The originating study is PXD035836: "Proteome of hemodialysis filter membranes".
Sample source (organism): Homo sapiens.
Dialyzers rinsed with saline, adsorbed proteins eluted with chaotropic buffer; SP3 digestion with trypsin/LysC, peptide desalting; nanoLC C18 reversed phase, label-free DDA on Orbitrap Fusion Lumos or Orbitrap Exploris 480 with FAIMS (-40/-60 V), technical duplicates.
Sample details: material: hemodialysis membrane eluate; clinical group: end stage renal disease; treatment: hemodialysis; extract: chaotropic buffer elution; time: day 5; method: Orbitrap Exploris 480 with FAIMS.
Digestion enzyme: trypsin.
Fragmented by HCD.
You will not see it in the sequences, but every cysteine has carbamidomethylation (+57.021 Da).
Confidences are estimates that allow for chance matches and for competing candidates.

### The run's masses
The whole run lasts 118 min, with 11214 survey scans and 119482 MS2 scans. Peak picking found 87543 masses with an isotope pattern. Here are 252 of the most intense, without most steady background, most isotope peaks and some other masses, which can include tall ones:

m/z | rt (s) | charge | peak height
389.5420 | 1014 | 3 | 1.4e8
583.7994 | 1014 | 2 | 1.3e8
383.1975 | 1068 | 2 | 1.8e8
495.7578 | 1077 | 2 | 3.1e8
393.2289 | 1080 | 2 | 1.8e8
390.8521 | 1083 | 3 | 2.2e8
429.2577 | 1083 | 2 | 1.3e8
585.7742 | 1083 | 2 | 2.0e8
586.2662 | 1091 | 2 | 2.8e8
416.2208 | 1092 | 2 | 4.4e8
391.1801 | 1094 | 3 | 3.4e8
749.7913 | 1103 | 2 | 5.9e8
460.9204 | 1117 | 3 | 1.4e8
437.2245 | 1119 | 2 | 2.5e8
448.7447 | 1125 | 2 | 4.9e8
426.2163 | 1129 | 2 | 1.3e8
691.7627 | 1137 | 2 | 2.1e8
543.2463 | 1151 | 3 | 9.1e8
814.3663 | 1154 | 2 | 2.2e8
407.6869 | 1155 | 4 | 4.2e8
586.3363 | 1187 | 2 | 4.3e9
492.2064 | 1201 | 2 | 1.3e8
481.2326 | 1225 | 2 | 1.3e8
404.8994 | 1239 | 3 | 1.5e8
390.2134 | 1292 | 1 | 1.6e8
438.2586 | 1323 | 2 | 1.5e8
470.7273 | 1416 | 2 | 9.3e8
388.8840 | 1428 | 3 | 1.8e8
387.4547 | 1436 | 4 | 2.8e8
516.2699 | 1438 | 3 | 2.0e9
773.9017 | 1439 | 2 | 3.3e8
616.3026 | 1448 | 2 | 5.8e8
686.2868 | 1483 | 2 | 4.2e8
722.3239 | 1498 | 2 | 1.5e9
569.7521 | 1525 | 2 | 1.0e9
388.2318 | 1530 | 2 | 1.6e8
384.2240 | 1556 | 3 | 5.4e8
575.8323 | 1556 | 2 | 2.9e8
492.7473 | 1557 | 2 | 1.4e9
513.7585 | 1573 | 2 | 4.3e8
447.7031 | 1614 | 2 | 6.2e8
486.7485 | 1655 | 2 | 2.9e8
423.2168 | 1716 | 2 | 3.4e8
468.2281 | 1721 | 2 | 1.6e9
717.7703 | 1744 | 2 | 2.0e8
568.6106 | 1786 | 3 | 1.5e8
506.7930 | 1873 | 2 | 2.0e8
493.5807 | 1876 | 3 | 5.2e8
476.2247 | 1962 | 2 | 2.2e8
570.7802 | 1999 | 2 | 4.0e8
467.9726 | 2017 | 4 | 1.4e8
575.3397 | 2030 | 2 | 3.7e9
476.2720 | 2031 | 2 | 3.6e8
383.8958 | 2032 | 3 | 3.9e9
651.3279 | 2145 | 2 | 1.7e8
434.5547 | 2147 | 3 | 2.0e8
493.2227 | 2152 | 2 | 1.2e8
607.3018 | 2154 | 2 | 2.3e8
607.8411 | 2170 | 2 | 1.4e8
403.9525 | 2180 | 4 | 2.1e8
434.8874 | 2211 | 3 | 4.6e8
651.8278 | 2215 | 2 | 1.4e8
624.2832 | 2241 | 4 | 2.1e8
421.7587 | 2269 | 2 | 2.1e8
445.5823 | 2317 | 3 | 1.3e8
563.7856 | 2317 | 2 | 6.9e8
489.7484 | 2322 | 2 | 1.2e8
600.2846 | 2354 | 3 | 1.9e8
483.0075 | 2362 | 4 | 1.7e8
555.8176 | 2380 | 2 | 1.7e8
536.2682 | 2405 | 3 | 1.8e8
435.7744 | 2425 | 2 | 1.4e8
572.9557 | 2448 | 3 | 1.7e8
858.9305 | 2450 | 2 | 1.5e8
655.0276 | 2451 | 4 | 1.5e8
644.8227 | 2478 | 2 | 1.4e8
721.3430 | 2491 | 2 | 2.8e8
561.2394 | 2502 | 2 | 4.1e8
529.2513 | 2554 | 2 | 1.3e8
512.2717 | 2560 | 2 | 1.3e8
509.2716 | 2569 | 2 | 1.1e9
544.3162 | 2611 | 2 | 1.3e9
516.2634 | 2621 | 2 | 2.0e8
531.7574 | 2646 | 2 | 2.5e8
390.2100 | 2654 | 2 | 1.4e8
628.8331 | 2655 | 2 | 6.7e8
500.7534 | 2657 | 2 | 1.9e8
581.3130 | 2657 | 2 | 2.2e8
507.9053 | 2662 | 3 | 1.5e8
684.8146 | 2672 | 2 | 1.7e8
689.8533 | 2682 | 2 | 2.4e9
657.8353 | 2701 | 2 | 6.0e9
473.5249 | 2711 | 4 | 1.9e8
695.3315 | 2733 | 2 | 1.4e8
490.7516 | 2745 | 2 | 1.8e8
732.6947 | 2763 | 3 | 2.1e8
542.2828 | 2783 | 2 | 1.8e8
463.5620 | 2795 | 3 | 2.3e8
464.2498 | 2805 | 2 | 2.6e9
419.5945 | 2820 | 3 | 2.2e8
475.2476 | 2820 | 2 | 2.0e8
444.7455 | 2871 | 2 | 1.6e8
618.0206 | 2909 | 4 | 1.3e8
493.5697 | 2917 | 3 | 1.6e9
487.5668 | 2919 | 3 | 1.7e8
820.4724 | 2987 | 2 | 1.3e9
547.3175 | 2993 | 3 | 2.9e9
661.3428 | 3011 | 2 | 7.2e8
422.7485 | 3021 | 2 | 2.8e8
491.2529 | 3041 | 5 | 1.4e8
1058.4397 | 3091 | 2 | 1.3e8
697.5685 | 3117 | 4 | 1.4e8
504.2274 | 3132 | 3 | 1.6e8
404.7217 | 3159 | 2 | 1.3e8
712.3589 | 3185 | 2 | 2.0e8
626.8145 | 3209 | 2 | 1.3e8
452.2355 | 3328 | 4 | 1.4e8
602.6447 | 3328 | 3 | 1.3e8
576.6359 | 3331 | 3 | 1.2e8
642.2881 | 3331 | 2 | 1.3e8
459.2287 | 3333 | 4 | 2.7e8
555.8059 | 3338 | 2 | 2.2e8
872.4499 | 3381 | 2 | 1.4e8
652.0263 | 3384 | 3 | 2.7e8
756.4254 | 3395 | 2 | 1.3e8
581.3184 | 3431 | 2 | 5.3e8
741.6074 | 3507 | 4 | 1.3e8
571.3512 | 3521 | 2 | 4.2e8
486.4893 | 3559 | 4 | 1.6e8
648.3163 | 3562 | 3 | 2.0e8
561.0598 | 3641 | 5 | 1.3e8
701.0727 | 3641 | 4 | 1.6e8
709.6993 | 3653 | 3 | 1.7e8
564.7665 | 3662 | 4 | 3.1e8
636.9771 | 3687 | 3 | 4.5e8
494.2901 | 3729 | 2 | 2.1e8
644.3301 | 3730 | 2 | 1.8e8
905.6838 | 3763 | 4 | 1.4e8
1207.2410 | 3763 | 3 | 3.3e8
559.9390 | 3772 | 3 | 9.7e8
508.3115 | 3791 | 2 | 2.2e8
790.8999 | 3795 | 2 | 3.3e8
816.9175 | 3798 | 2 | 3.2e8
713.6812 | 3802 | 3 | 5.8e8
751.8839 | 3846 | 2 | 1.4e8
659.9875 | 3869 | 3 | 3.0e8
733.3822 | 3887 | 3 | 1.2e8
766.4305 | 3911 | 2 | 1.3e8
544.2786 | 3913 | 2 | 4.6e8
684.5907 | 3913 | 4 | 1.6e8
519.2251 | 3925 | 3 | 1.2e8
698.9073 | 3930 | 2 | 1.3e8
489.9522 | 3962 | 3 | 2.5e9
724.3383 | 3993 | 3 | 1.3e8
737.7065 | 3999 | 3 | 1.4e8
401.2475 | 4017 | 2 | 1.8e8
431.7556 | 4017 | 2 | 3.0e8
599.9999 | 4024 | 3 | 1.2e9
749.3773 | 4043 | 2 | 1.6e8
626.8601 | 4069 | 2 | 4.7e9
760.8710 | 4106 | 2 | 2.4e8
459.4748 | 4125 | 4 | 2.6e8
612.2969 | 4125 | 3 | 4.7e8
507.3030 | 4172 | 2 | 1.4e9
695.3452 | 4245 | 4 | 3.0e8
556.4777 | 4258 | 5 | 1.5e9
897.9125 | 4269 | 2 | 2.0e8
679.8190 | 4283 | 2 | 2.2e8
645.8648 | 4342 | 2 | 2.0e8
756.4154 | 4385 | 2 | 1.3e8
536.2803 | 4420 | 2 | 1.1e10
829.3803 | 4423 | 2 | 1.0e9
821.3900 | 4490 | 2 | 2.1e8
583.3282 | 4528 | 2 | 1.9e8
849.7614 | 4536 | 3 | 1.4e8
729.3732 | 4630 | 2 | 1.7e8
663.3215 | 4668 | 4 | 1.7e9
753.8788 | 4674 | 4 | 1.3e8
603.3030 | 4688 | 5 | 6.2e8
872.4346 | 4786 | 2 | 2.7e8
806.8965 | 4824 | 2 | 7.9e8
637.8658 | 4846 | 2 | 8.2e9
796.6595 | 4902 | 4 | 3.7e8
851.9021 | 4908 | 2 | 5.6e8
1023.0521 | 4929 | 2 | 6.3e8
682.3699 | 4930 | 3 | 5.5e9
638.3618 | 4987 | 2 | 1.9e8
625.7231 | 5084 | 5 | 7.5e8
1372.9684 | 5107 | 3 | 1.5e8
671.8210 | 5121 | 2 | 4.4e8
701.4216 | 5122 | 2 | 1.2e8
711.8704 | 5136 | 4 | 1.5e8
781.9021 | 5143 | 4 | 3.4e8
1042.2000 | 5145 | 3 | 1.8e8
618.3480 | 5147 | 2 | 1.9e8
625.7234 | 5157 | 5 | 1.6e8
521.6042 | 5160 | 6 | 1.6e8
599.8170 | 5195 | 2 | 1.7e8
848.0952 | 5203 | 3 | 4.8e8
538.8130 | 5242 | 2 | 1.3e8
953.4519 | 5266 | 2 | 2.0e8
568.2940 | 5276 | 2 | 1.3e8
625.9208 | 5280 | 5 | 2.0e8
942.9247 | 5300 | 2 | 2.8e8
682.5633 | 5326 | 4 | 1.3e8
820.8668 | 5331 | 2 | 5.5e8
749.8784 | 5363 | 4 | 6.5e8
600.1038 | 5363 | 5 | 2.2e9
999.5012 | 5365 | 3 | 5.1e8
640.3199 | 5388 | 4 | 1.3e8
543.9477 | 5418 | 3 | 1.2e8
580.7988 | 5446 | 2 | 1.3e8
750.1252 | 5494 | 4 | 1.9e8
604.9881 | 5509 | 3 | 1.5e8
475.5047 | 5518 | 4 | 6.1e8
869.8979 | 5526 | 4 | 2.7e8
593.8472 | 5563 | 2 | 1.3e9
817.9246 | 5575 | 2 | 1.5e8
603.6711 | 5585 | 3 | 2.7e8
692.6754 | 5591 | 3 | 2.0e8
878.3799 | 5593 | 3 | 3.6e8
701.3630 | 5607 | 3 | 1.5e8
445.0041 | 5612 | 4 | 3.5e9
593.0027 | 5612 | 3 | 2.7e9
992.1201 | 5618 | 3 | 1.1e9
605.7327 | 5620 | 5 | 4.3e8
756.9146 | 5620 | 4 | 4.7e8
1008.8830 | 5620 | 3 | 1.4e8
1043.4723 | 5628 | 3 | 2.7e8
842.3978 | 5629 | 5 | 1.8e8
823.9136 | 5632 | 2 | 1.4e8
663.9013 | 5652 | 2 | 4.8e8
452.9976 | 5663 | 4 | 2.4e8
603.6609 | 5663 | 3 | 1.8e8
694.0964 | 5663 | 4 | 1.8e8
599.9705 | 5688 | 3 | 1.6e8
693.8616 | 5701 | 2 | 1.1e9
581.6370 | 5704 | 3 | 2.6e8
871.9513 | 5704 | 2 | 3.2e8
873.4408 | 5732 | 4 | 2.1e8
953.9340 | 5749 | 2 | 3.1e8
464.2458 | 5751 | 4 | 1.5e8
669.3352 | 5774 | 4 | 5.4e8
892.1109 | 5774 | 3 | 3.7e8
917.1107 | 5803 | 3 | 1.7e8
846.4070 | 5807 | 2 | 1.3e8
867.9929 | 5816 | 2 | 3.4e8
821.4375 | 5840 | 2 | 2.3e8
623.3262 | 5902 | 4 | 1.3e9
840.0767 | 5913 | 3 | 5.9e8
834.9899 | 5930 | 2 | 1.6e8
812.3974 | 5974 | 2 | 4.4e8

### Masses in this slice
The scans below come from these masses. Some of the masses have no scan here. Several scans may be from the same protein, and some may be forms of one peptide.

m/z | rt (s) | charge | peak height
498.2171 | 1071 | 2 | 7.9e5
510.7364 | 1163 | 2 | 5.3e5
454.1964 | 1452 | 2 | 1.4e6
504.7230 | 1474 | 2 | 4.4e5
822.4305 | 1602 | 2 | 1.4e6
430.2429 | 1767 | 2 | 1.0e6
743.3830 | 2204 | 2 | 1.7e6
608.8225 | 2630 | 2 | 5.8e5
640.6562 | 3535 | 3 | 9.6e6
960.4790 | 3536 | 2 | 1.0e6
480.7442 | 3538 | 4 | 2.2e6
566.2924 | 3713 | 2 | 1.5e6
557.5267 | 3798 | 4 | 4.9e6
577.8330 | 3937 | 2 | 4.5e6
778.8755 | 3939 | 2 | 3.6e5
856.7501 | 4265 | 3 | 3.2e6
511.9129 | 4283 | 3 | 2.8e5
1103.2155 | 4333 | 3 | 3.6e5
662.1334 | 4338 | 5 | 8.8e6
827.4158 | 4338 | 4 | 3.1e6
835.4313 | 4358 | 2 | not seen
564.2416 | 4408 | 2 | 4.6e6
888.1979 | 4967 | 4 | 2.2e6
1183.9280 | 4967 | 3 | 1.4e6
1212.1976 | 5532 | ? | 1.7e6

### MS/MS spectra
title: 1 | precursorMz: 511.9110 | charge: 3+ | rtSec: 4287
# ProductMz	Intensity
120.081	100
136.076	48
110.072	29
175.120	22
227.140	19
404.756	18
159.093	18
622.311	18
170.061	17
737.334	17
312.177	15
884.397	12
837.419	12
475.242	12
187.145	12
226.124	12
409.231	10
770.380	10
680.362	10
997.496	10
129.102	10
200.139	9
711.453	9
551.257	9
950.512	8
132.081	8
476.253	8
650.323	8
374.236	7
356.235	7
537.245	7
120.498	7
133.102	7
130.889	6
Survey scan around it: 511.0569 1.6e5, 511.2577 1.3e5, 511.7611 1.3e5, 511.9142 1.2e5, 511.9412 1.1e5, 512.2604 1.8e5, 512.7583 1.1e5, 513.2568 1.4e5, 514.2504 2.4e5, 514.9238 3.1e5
Putative peptide: VDGHQLFDFYHR - 99%
Protein: Galectin-related protein (LGALSL, Q3ZCW2)
Peak identities: 120.081 is Imm-F; 136.076 is Imm-Y; 110.072 is Imm-H; 175.120 is y1; 622.311 is y4; 737.334 is y5; 312.177 is y2; 884.397 is y6; 475.242 is y3; 997.496 is y7; 650.323 is b6; 537.245 is b5

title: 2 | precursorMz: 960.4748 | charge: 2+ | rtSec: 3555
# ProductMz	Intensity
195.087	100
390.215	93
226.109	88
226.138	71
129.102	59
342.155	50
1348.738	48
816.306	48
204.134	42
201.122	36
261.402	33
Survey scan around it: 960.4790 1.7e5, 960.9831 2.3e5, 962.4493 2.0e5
Putative peptide: GHFTEEDKATITSLWGK - 90%
Protein: Hemoglobin subunit gamma-2 (HBG2, P69892) (or a close relative)
Peak identities: 195.087 is b2; 390.215 is y3; 129.102 is y1-18; 342.155 is b3; 816.306 is b7; 204.134 is y2; 201.122 is int(SL)

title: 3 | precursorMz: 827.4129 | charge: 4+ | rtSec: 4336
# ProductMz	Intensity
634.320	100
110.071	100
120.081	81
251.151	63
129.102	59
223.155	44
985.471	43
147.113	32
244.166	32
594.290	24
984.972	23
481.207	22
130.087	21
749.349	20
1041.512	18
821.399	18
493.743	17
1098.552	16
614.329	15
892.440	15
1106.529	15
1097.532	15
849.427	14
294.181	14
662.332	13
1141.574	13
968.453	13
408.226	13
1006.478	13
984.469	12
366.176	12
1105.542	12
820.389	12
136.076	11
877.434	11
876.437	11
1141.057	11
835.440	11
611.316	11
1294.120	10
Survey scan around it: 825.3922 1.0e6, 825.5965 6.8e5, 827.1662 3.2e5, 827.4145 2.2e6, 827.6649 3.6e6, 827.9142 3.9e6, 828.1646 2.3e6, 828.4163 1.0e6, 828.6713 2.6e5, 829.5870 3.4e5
Putative peptide: HLDDLKGTFAQLSELHCDKLHVDPENFK - 90%
Protein: Hemoglobin subunit gamma-2 (HBG2, P69892) (or a close relative)
Peak identities: 634.320 is y5; 110.071 is Imm-H; 120.081 is Imm-F; 251.151 is b2; 129.102 is y1-18; 223.155 is a2; 985.471 is y8; 147.113 is y1; 594.290 is b5; 984.972 is y16(2+) iso1; 481.207 is b4; 130.087 is y1-17; 749.349 is y6; 1098.552 is b10; 294.181 is y2; 662.332 is y11-18(2+); 968.453 is y8-17; 408.226 is y3; 984.469 is y16(2+); 366.176 is b3; 876.437 is y14(2+)

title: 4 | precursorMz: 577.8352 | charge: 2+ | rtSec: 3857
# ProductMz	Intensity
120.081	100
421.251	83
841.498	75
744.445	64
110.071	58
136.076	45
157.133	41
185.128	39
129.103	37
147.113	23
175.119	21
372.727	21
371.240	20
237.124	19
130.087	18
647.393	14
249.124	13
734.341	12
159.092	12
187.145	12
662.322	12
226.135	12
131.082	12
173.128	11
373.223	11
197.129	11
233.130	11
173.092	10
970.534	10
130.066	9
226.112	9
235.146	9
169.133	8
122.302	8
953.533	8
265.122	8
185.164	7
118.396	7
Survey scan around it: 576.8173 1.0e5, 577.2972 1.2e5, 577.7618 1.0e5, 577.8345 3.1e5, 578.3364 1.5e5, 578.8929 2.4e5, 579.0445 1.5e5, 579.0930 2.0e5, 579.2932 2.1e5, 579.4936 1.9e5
Putative peptide: ALEPPYLPVR - 99%
Protein: Lysyl oxidase homolog 1 (LOXL1, Q08397)
Peak identities: 421.251 is y7(2+); 841.498 is y7; 744.445 is y6; 136.076 is Imm-Y; 157.133 is a2; 185.128 is b2; 175.119 is y1; 372.727 is y6(2+); 371.240 is y3; 647.393 is y5; 197.129 is int(PV); 970.534 is y8; 169.133 is int(PV-28)

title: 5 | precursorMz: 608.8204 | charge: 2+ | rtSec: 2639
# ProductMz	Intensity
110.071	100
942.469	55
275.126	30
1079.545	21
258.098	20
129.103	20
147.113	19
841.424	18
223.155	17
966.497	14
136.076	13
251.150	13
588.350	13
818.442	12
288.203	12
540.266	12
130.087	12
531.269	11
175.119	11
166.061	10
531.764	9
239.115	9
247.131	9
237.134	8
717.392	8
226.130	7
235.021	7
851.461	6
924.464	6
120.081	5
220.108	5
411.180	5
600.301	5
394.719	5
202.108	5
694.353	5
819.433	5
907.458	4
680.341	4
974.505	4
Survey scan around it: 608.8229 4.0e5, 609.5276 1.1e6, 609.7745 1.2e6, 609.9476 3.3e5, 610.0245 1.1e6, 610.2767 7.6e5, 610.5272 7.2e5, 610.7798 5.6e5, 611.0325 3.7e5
Putative peptide: HLDLSNVAGYK - 99%
Protein: Protein kinase C and casein kinase substrate in neurons protein 2 (PACSIN2, Q9UNF0)
Peak identities: 110.071 is Imm-H; 129.103 is y1-18; 147.113 is y1; 223.155 is a2; 966.497 is y9; 136.076 is Imm-Y; 251.150 is b2; 130.087 is y1-17; 851.461 is y8; 600.301 is prec-17(2+); 907.458 is b9; 680.341 is b6

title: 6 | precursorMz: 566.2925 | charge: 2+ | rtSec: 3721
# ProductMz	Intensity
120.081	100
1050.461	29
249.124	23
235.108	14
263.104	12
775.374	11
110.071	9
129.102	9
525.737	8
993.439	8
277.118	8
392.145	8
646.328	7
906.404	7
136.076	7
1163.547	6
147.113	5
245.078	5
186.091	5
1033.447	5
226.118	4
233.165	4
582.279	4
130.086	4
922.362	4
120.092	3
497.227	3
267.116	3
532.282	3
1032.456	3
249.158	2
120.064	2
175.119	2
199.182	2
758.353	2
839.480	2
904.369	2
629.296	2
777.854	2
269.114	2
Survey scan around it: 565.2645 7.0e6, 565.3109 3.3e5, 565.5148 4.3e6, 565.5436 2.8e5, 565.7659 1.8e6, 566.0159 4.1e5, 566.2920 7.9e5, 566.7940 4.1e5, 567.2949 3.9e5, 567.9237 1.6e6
Putative peptide: KEVENSQAAR - 90%
Protein: Protein FAM204A (FAM204A, Q9H8W3)
Peak identities: 775.374 is y7; 646.328 is y6; 582.279 is b5-18; 532.282 is y5; 175.119 is y1; 758.353 is y7-17; 629.296 is y6-17

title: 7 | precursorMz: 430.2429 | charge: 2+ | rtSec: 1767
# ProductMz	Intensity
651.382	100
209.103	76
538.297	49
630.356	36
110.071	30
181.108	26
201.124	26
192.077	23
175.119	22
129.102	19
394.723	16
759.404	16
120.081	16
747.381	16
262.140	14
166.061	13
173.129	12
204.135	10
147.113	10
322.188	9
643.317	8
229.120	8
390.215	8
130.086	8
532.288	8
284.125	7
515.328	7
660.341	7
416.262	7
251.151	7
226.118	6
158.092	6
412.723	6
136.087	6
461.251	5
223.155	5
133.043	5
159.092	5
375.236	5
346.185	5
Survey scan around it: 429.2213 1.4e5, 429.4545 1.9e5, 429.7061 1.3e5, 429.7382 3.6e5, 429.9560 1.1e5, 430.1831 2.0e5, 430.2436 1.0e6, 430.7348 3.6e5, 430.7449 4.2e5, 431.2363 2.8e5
Putative peptide: AHLYSLR - 98%
Protein: Lysyl oxidase homolog 1 (LOXL1, Q08397)
Peak identities: 651.382 is y5; 209.103 is b2; 538.297 is y4; 110.071 is Imm-H; 181.108 is a2; 201.124 is int(SL); 175.119 is y1; 394.723 is y6(2+); 173.129 is int(SL-28); 322.188 is b3; 251.151 is int(HL); 158.092 is y1-17; 223.155 is int(HL-28); 375.236 is y3

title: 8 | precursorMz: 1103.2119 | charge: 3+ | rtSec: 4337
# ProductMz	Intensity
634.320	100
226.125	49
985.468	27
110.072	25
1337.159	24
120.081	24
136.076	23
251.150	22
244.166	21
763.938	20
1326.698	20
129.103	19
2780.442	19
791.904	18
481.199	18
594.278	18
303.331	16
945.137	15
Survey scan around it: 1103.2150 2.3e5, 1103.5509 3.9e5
Putative peptide: HLDDLKGTFAQLSELHCDKLHVDPENFK isolated at M+1 - 60%; or something else - 40%
Protein: Hemoglobin subunit gamma-2 (HBG2, P69892) (or a close relative), if the peptide is right
Peak identities: 634.320 is y5; 985.468 is y8; 110.072 is Imm-H; 1337.159 is b23(2+); 120.081 is Imm-F; 251.150 is b2; 129.103 is y1-18; 481.199 is b4; 594.278 is b5

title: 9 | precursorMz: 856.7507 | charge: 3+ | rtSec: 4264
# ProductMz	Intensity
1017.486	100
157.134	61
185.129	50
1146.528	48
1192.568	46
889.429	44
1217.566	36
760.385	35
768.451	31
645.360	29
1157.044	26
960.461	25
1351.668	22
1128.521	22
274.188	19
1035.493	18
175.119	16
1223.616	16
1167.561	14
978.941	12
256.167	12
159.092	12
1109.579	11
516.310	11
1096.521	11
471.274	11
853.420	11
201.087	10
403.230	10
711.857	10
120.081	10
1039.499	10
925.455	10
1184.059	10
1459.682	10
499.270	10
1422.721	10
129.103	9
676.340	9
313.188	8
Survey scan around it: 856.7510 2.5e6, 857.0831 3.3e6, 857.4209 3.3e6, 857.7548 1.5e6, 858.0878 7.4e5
Putative peptide: ALAGWLRPEDGGQAEGAEDELEVR - 99%
Protein: Appetite-regulating hormone (GHRL, Q9UBU3)
Peak identities: 1017.486 is y9; 157.134 is a2; 185.129 is b2; 1146.528 is y10; 1192.568 is y22(2+); 889.429 is y7; 1217.566 is y11; 760.385 is y6; 768.451 is b7; 645.360 is y5; 1157.044 is y21(2+); 960.461 is y8; 1351.668 is b13; 1128.521 is y20(2+); 274.188 is y2; 1035.493 is y19(2+); 175.119 is y1; 1223.616 is b12; 978.941 is y18(2+); 256.167 is b3; 159.092 is Imm-W; 1109.579 is b10; 516.310 is y4; 471.274 is a5; 201.087 is int(AE); 403.230 is y3; 711.857 is b14(2+); 1184.059 is y22-17(2+); 1459.682 is y14; 499.270 is b5; 1422.721 is b14; 676.340 is b13(2+); 313.188 is b4

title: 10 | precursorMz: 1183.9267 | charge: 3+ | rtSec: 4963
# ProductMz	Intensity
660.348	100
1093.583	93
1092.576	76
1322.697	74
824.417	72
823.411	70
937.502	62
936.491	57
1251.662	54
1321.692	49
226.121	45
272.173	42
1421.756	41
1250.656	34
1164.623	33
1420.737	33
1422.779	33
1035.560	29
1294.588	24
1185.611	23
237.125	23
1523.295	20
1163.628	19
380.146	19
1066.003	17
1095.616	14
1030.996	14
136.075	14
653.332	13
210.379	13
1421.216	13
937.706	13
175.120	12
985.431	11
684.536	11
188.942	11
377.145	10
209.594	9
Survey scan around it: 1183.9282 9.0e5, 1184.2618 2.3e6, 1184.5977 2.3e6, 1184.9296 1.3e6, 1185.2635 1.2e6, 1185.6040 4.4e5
Putative peptide: TYDQGFVYYRPAGGGVGAGAAAVASAGVIYPYQPR - 90%
Protein: Lysyl oxidase homolog 1 (LOXL1, Q08397)
Peak identities: 660.348 is y5; 1093.583 is y9 iso1; 1092.576 is y9; 1322.697 is y12 iso1; 824.417 is y6 iso1; 823.411 is y6; 937.502 is y7 iso1; 936.491 is y7; 1321.692 is y12; 226.121 is int(QP); 272.173 is y2; 1250.656 is y11; 1420.737 is y13; 1035.560 is y8; 237.125 is a2; 1163.628 is y10; 380.146 is b3; 136.075 is Imm-Y; 175.120 is y1

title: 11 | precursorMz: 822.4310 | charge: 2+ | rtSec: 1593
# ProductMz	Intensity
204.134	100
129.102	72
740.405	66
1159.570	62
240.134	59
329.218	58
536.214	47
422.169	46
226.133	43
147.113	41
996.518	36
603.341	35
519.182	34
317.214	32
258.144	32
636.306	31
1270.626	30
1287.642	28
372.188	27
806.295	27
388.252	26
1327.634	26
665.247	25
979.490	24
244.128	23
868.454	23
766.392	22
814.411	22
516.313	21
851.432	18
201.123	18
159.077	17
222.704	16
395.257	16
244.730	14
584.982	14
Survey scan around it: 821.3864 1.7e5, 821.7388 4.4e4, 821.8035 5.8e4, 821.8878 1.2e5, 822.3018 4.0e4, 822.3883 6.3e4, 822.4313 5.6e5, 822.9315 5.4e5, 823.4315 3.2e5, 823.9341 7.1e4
Putative peptide: LSGVQYQQHSQALGK - 99%
Protein: Appetite-regulating hormone (GHRL, Q9UBU3)
Peak identities: 204.134 is y2; 129.102 is y1-18; 740.405 is y7; 1159.570 is y10; 240.134 is b3-18; 147.113 is y1; 996.518 is y9; 603.341 is y6; 317.214 is y3; 258.144 is b3; 1270.626 is y11-17; 1287.642 is y11; 372.188 is int(SGVQ); 388.252 is y4; 1327.634 is b12; 979.490 is y9-17; 244.128 is int(SGV); 868.454 is y8; 516.313 is y5; 851.432 is y8-17; 201.123 is b2

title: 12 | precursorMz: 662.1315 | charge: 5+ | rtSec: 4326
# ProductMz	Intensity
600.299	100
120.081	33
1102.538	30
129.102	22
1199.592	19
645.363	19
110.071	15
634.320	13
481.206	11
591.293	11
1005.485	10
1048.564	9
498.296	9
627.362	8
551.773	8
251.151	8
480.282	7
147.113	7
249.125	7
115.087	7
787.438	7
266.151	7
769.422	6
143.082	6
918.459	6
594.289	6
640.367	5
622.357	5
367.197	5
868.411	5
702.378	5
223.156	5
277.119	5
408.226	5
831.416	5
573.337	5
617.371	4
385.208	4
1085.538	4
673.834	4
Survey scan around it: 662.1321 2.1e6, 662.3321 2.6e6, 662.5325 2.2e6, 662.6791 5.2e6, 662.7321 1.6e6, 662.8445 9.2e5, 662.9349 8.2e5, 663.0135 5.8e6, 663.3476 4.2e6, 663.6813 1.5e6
The same neutral mass as scan 3, in a different charge state and at about the same time. The peaks in common include that scan's b2, b4, b5, y1, y3 and y5.
Putative peptide: HLDDLKGTFAQLSELHCDKLHVDPENFK - 60%; or something else - 40%
Protein: Hemoglobin subunit gamma-2 (HBG2, P69892) (or a close relative), if the peptide is right
Peak identities: 120.081 is Imm-F; 129.102 is y1-18; 110.071 is Imm-H; 634.320 is y5; 481.206 is b4; 251.151 is b2; 147.113 is y1; 594.289 is b5; 223.156 is a2; 408.226 is y3
Probable co-eluting peptide: AAPSVTLFPPSSEELQANK/3 at m/z 662.68, with 143.082 is b2; 573.337 is y5; 640.367 is b7; 702.378 is y6; 787.438 is b8; 831.416 is y7; 918.459 is y8; 1005.485 is y9; 1102.538 is y10; 1199.592 is y11

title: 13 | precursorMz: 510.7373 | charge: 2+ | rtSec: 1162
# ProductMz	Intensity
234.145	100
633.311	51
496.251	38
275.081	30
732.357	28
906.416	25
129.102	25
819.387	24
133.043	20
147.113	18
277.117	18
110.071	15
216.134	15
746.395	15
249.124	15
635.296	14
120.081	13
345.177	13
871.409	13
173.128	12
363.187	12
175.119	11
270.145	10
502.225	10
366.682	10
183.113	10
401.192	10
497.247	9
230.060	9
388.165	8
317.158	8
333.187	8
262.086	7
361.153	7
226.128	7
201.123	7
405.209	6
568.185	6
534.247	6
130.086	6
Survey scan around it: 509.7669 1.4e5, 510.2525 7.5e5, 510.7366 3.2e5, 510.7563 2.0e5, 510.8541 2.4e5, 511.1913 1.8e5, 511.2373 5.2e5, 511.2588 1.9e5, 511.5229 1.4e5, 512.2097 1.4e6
Putative peptide: CNIHYTGR - 99%
Protein: Lysyl oxidase homolog 1 (LOXL1, Q08397)
Peak identities: 633.311 is y5; 496.251 is y4; 275.081 is b2; 133.043 is a1; 110.071 is Imm-H; 746.395 is y6; 175.119 is y1; 502.225 is prec-17(2+); 388.165 is b3; 317.158 is y5(2+); 333.187 is y3

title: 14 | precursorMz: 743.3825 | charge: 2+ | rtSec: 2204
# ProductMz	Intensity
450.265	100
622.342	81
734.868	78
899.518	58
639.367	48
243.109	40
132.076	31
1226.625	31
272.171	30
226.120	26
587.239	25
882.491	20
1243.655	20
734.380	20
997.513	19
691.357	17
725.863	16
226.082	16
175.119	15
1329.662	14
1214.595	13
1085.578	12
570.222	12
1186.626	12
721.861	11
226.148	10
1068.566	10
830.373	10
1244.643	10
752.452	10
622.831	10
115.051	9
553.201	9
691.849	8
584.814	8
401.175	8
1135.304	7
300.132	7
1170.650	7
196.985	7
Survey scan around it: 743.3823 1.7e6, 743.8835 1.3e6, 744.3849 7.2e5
Putative peptide: NQGTADFLPNRPR - 99%
Protein: Lysyl oxidase homolog 1 (LOXL1, Q08397)
Peak identities: 450.265 is y7(2+); 622.342 is y11(2+); 734.868 is prec-17(2+); 899.518 is y7; 639.367 is y5; 243.109 is b2; 1226.625 is y11-17; 272.171 is y2; 587.239 is b6; 882.491 is y7-17; 1243.655 is y11; 734.380 is prec-18(2+); 997.513 is y8-17; 226.082 is b2-17; 175.119 is y1; 1214.595 is b11; 1085.578 is y9; 570.222 is b6-17; 1186.626 is y10; 1068.566 is y9-17; 830.373 is b8-17; 752.452 is y6; 584.814 is y10-18(2+); 401.175 is b4; 300.132 is b3

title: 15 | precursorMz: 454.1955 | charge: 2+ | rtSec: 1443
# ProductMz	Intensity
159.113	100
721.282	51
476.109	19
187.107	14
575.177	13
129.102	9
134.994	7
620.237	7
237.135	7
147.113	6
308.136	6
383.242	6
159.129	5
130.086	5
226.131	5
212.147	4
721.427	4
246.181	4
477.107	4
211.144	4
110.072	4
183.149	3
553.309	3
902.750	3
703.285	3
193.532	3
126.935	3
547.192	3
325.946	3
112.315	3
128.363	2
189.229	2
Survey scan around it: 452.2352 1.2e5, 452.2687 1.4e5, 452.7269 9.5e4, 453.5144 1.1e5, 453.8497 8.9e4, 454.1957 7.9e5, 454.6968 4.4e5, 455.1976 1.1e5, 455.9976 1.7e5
Putative peptide: EQECDVK - 90%
Protein: Arginase-1 (ARG1, P05089)
Peak identities: 129.102 is y1-18; 147.113 is y1; 130.086 is y1-17; 246.181 is y2; 547.192 is b4

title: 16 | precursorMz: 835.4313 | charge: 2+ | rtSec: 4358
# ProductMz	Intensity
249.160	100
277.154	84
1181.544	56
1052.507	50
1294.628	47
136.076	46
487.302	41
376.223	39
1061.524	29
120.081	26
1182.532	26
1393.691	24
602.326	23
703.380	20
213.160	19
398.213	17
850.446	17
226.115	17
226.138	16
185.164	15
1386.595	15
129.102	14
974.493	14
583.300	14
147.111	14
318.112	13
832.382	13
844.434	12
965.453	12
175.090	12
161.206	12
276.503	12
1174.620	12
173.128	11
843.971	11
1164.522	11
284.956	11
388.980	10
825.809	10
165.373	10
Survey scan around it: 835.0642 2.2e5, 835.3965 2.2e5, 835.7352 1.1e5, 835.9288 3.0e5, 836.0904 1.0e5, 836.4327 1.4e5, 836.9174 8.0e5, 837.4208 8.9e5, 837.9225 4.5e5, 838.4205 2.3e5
Putative peptide: YIVLESDFTN(deam)NVVR - 95%; or YIVLESDFTNN(deam)VVR - 5%
Protein: Lysyl oxidase homolog 1 (LOXL1, Q08397)
Peak identities (best match): 249.160 is a2; 277.154 is b2; 1181.544 is y10; 1052.507 is y9; 1294.628 is y11; 136.076 is Imm-Y; 487.302 is y4; 376.223 is b3; 120.081 is Imm-F; 1393.691 is y12; 602.326 is y5; 703.380 is y6; 213.160 is int(IV); 850.446 is y7; 185.164 is int(IV-28); 965.453 is y8; 1164.522 is y10-17

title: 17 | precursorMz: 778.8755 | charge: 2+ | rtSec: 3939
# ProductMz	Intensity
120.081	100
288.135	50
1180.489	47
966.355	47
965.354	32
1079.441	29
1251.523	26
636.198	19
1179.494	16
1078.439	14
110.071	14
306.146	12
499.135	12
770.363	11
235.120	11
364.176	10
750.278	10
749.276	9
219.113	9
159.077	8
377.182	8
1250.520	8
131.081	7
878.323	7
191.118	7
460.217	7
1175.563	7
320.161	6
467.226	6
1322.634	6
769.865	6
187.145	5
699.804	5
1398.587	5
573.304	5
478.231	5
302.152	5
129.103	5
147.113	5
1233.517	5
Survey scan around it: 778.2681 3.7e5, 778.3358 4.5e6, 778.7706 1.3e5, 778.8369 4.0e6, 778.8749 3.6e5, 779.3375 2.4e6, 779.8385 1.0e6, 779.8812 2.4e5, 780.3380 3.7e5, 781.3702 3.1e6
Putative peptide: HPFGFGQVPDNWR - 60%; or something else - 40%
Protein: Lysyl oxidase homolog 1 (LOXL1, Q08397), if the peptide is right
Peak identities: 120.081 is Imm-F; 110.071 is Imm-H; 770.363 is prec-17(2+); 235.120 is b2; 364.176 is b3-18; 377.182 is b7-18(2+); 1175.563 is y10; 1322.634 is y11; 769.865 is prec-18(2+); 302.152 is int(PFG)

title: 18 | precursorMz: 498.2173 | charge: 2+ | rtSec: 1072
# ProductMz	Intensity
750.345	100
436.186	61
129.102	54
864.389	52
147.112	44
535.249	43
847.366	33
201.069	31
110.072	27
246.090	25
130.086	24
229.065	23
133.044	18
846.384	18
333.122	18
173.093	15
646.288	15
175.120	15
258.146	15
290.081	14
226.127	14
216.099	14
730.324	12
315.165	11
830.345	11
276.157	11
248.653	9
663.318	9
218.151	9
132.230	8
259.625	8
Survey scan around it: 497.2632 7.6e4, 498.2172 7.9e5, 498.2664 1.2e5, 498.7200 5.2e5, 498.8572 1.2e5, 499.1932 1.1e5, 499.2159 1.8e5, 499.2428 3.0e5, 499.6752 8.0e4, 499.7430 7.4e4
Putative peptide: MNSQVCEK - 99%
Protein: Bactericidal permeability-increasing protein (BPI, P17213)
Peak identities: 750.345 is y6; 436.186 is y3; 129.102 is y1-18; 864.389 is y7; 147.112 is y1; 535.249 is y4; 847.366 is y7-17; 246.090 is b2; 130.086 is y1-17; 229.065 is b2-17; 133.044 is Imm-C(cam); 846.384 is y7-18; 333.122 is b3; 646.288 is y5-17; 258.146 is y2-18; 290.081 is int(CE); 216.099 is int(SQ); 315.165 is int(SQV); 276.157 is y2; 663.318 is y5

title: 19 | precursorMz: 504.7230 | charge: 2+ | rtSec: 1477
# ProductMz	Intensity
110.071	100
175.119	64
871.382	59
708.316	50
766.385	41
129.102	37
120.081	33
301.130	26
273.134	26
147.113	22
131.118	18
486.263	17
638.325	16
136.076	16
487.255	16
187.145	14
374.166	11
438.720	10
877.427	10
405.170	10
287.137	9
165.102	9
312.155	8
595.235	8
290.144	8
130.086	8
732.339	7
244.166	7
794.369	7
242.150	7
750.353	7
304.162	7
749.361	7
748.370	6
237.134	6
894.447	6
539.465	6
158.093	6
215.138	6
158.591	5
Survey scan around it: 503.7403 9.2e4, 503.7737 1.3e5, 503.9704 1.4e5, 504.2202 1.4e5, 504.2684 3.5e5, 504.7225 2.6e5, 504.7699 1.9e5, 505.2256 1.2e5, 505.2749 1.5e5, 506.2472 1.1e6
Putative peptide: HYLMCER - 99%
Protein: C-type lectin domain family 1 member B (CLEC1B, Q9P126)
Peak identities: 110.071 is Imm-H; 175.119 is y1; 871.382 is y6; 708.316 is y5; 301.130 is b2; 273.134 is b4(2+); 136.076 is Imm-Y; 287.137 is y2-17; 595.235 is y4; 304.162 is y2; 158.093 is y1-17

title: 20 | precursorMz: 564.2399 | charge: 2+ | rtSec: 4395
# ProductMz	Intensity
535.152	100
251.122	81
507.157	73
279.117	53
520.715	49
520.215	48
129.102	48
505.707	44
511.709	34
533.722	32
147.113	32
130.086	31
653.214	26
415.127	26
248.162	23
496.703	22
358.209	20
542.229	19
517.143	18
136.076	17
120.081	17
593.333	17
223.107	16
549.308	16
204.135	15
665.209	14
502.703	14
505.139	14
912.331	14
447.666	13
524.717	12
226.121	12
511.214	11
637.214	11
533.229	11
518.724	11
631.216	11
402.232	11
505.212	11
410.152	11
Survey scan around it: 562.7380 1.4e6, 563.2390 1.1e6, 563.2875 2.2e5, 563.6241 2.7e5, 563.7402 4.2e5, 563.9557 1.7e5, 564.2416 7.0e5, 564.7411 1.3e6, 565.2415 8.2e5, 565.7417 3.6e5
Putative peptide: no reliable match

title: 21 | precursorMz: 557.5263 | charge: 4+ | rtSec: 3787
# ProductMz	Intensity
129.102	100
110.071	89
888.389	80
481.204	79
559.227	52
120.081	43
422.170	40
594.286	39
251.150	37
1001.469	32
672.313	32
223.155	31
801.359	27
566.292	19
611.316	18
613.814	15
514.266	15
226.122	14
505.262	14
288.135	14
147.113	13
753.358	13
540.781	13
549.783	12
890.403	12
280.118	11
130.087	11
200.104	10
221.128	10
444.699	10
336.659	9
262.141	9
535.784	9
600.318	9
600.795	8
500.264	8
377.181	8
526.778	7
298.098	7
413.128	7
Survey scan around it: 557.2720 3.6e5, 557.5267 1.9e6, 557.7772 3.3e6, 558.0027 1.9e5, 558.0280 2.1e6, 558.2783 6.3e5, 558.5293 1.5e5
Against scan 3, this peptide measures about 1079.55 Da lighter. Shared peaks include scan 3's b2, b4, b5 and y1. Moved by the same mass, divided by the ion's charge: scan 3's y14(2+) to 336.659 (y5(2+) here), y16(2+) to 444.699 (y7(2+) here).
Putative peptide: HLDDLKGTFAQLSELHCDK - 99%
Protein: Hemoglobin subunit gamma-2 (HBG2, P69892) (or a close relative)
Peak identities: 129.102 is y1-18; 110.071 is Imm-H; 888.389 is y7; 481.204 is b4; 559.227 is y4; 120.081 is Imm-F; 422.170 is y3; 594.286 is b5; 251.150 is b2; 1001.469 is y8; 672.313 is y5; 223.155 is a2; 801.359 is y6; 566.292 is a5; 613.814 is b11(2+); 514.266 is b9(2+); 505.262 is b9-18(2+); 147.113 is y1; 753.358 is y13(2+); 540.781 is b10-18(2+); 549.783 is b10(2+); 280.118 is y4(2+); 130.087 is y1-17; 200.104 is int(AQ); 444.699 is y7(2+); 336.659 is y5(2+); 262.141 is y2; 600.795 is y10(2+); 377.181 is y9(3+); 298.098 is int(HC)

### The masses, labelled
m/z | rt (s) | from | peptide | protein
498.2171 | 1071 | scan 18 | MNSQVCEK | BPI
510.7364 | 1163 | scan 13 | CNIHYTGR | LOXL1
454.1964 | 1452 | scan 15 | EQECDVK | ARG1
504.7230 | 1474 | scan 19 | HYLMCER | CLEC1B
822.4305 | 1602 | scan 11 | LSGVQYQQHSQALGK | GHRL
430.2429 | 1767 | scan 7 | AHLYSLR | LOXL1
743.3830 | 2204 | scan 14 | NQGTADFLPNRPR | LOXL1
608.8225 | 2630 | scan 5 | HLDLSNVAGYK | PACSIN2
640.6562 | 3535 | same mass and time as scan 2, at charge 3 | GHFTEEDKATITSLWGK | HBG2 (or a close relative)
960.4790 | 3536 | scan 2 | GHFTEEDKATITSLWGK | HBG2 (or a close relative)
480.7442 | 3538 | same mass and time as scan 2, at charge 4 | GHFTEEDKATITSLWGK | HBG2 (or a close relative)
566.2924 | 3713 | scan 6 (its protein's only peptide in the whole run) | KEVENSQAAR | FAM204A (rests on one peptide)
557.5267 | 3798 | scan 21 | HLDDLKGTFAQLSELHCDK | HBG2 (or a close relative)
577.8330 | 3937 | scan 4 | ALEPPYLPVR | LOXL1
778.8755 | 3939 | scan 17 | HPFGFGQVPDNWR (uncertain) | LOXL1, if the peptide is right
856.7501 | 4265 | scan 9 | ALAGWLRPEDGGQAEGAEDELEVR | GHRL
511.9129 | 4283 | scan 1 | VDGHQLFDFYHR | LGALSL
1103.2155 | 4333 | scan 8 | HLDDLKGTFAQLSELHCDKLHVDPENFK isolated at M+1 (uncertain) | HBG2 (or a close relative), if the peptide is right
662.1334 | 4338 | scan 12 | HLDDLKGTFAQLSELHCDKLHVDPENFK (uncertain) | HBG2 (or a close relative), if the peptide is right
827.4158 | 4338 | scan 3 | HLDDLKGTFAQLSELHCDKLHVDPENFK | HBG2 (or a close relative)
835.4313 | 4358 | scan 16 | YIVLESDFTN(deam)NVVR (site uncertain) | LOXL1
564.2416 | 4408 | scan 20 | unlabelled | -
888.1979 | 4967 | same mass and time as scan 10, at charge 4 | TYDQGFVYYRPAGGGVGAGAAAVASAGVIYPYQPR | LOXL1
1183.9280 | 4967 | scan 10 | TYDQGFVYYRPAGGGVGAGAAAVASAGVIYPYQPR | LOXL1
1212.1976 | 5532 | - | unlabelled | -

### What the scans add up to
- Scans 2, 3 and 21: 3 peptides of Hemoglobin subunit gamma-2 (HBG2, P69892). These scans cover residues 2-18 and 78-105 of its 147 residues. Each could also come from a close relative. Scans 8 and 12 may belong here too.
- Scans 4, 7, 10, 13, 14 and 16: 6 peptides of Lysyl oxidase homolog 1 (LOXL1, Q08397). These scans cover residues 197-231, 326-335, 388-394, 428-440 and 541-562 of its 574 residues. Scan 17 may belong here too.
- Scans 9 and 11: 2 peptides of Appetite-regulating hormone (GHRL, Q9UBU3). These scans cover residues 52-75 and 86-100 of its 117 residues.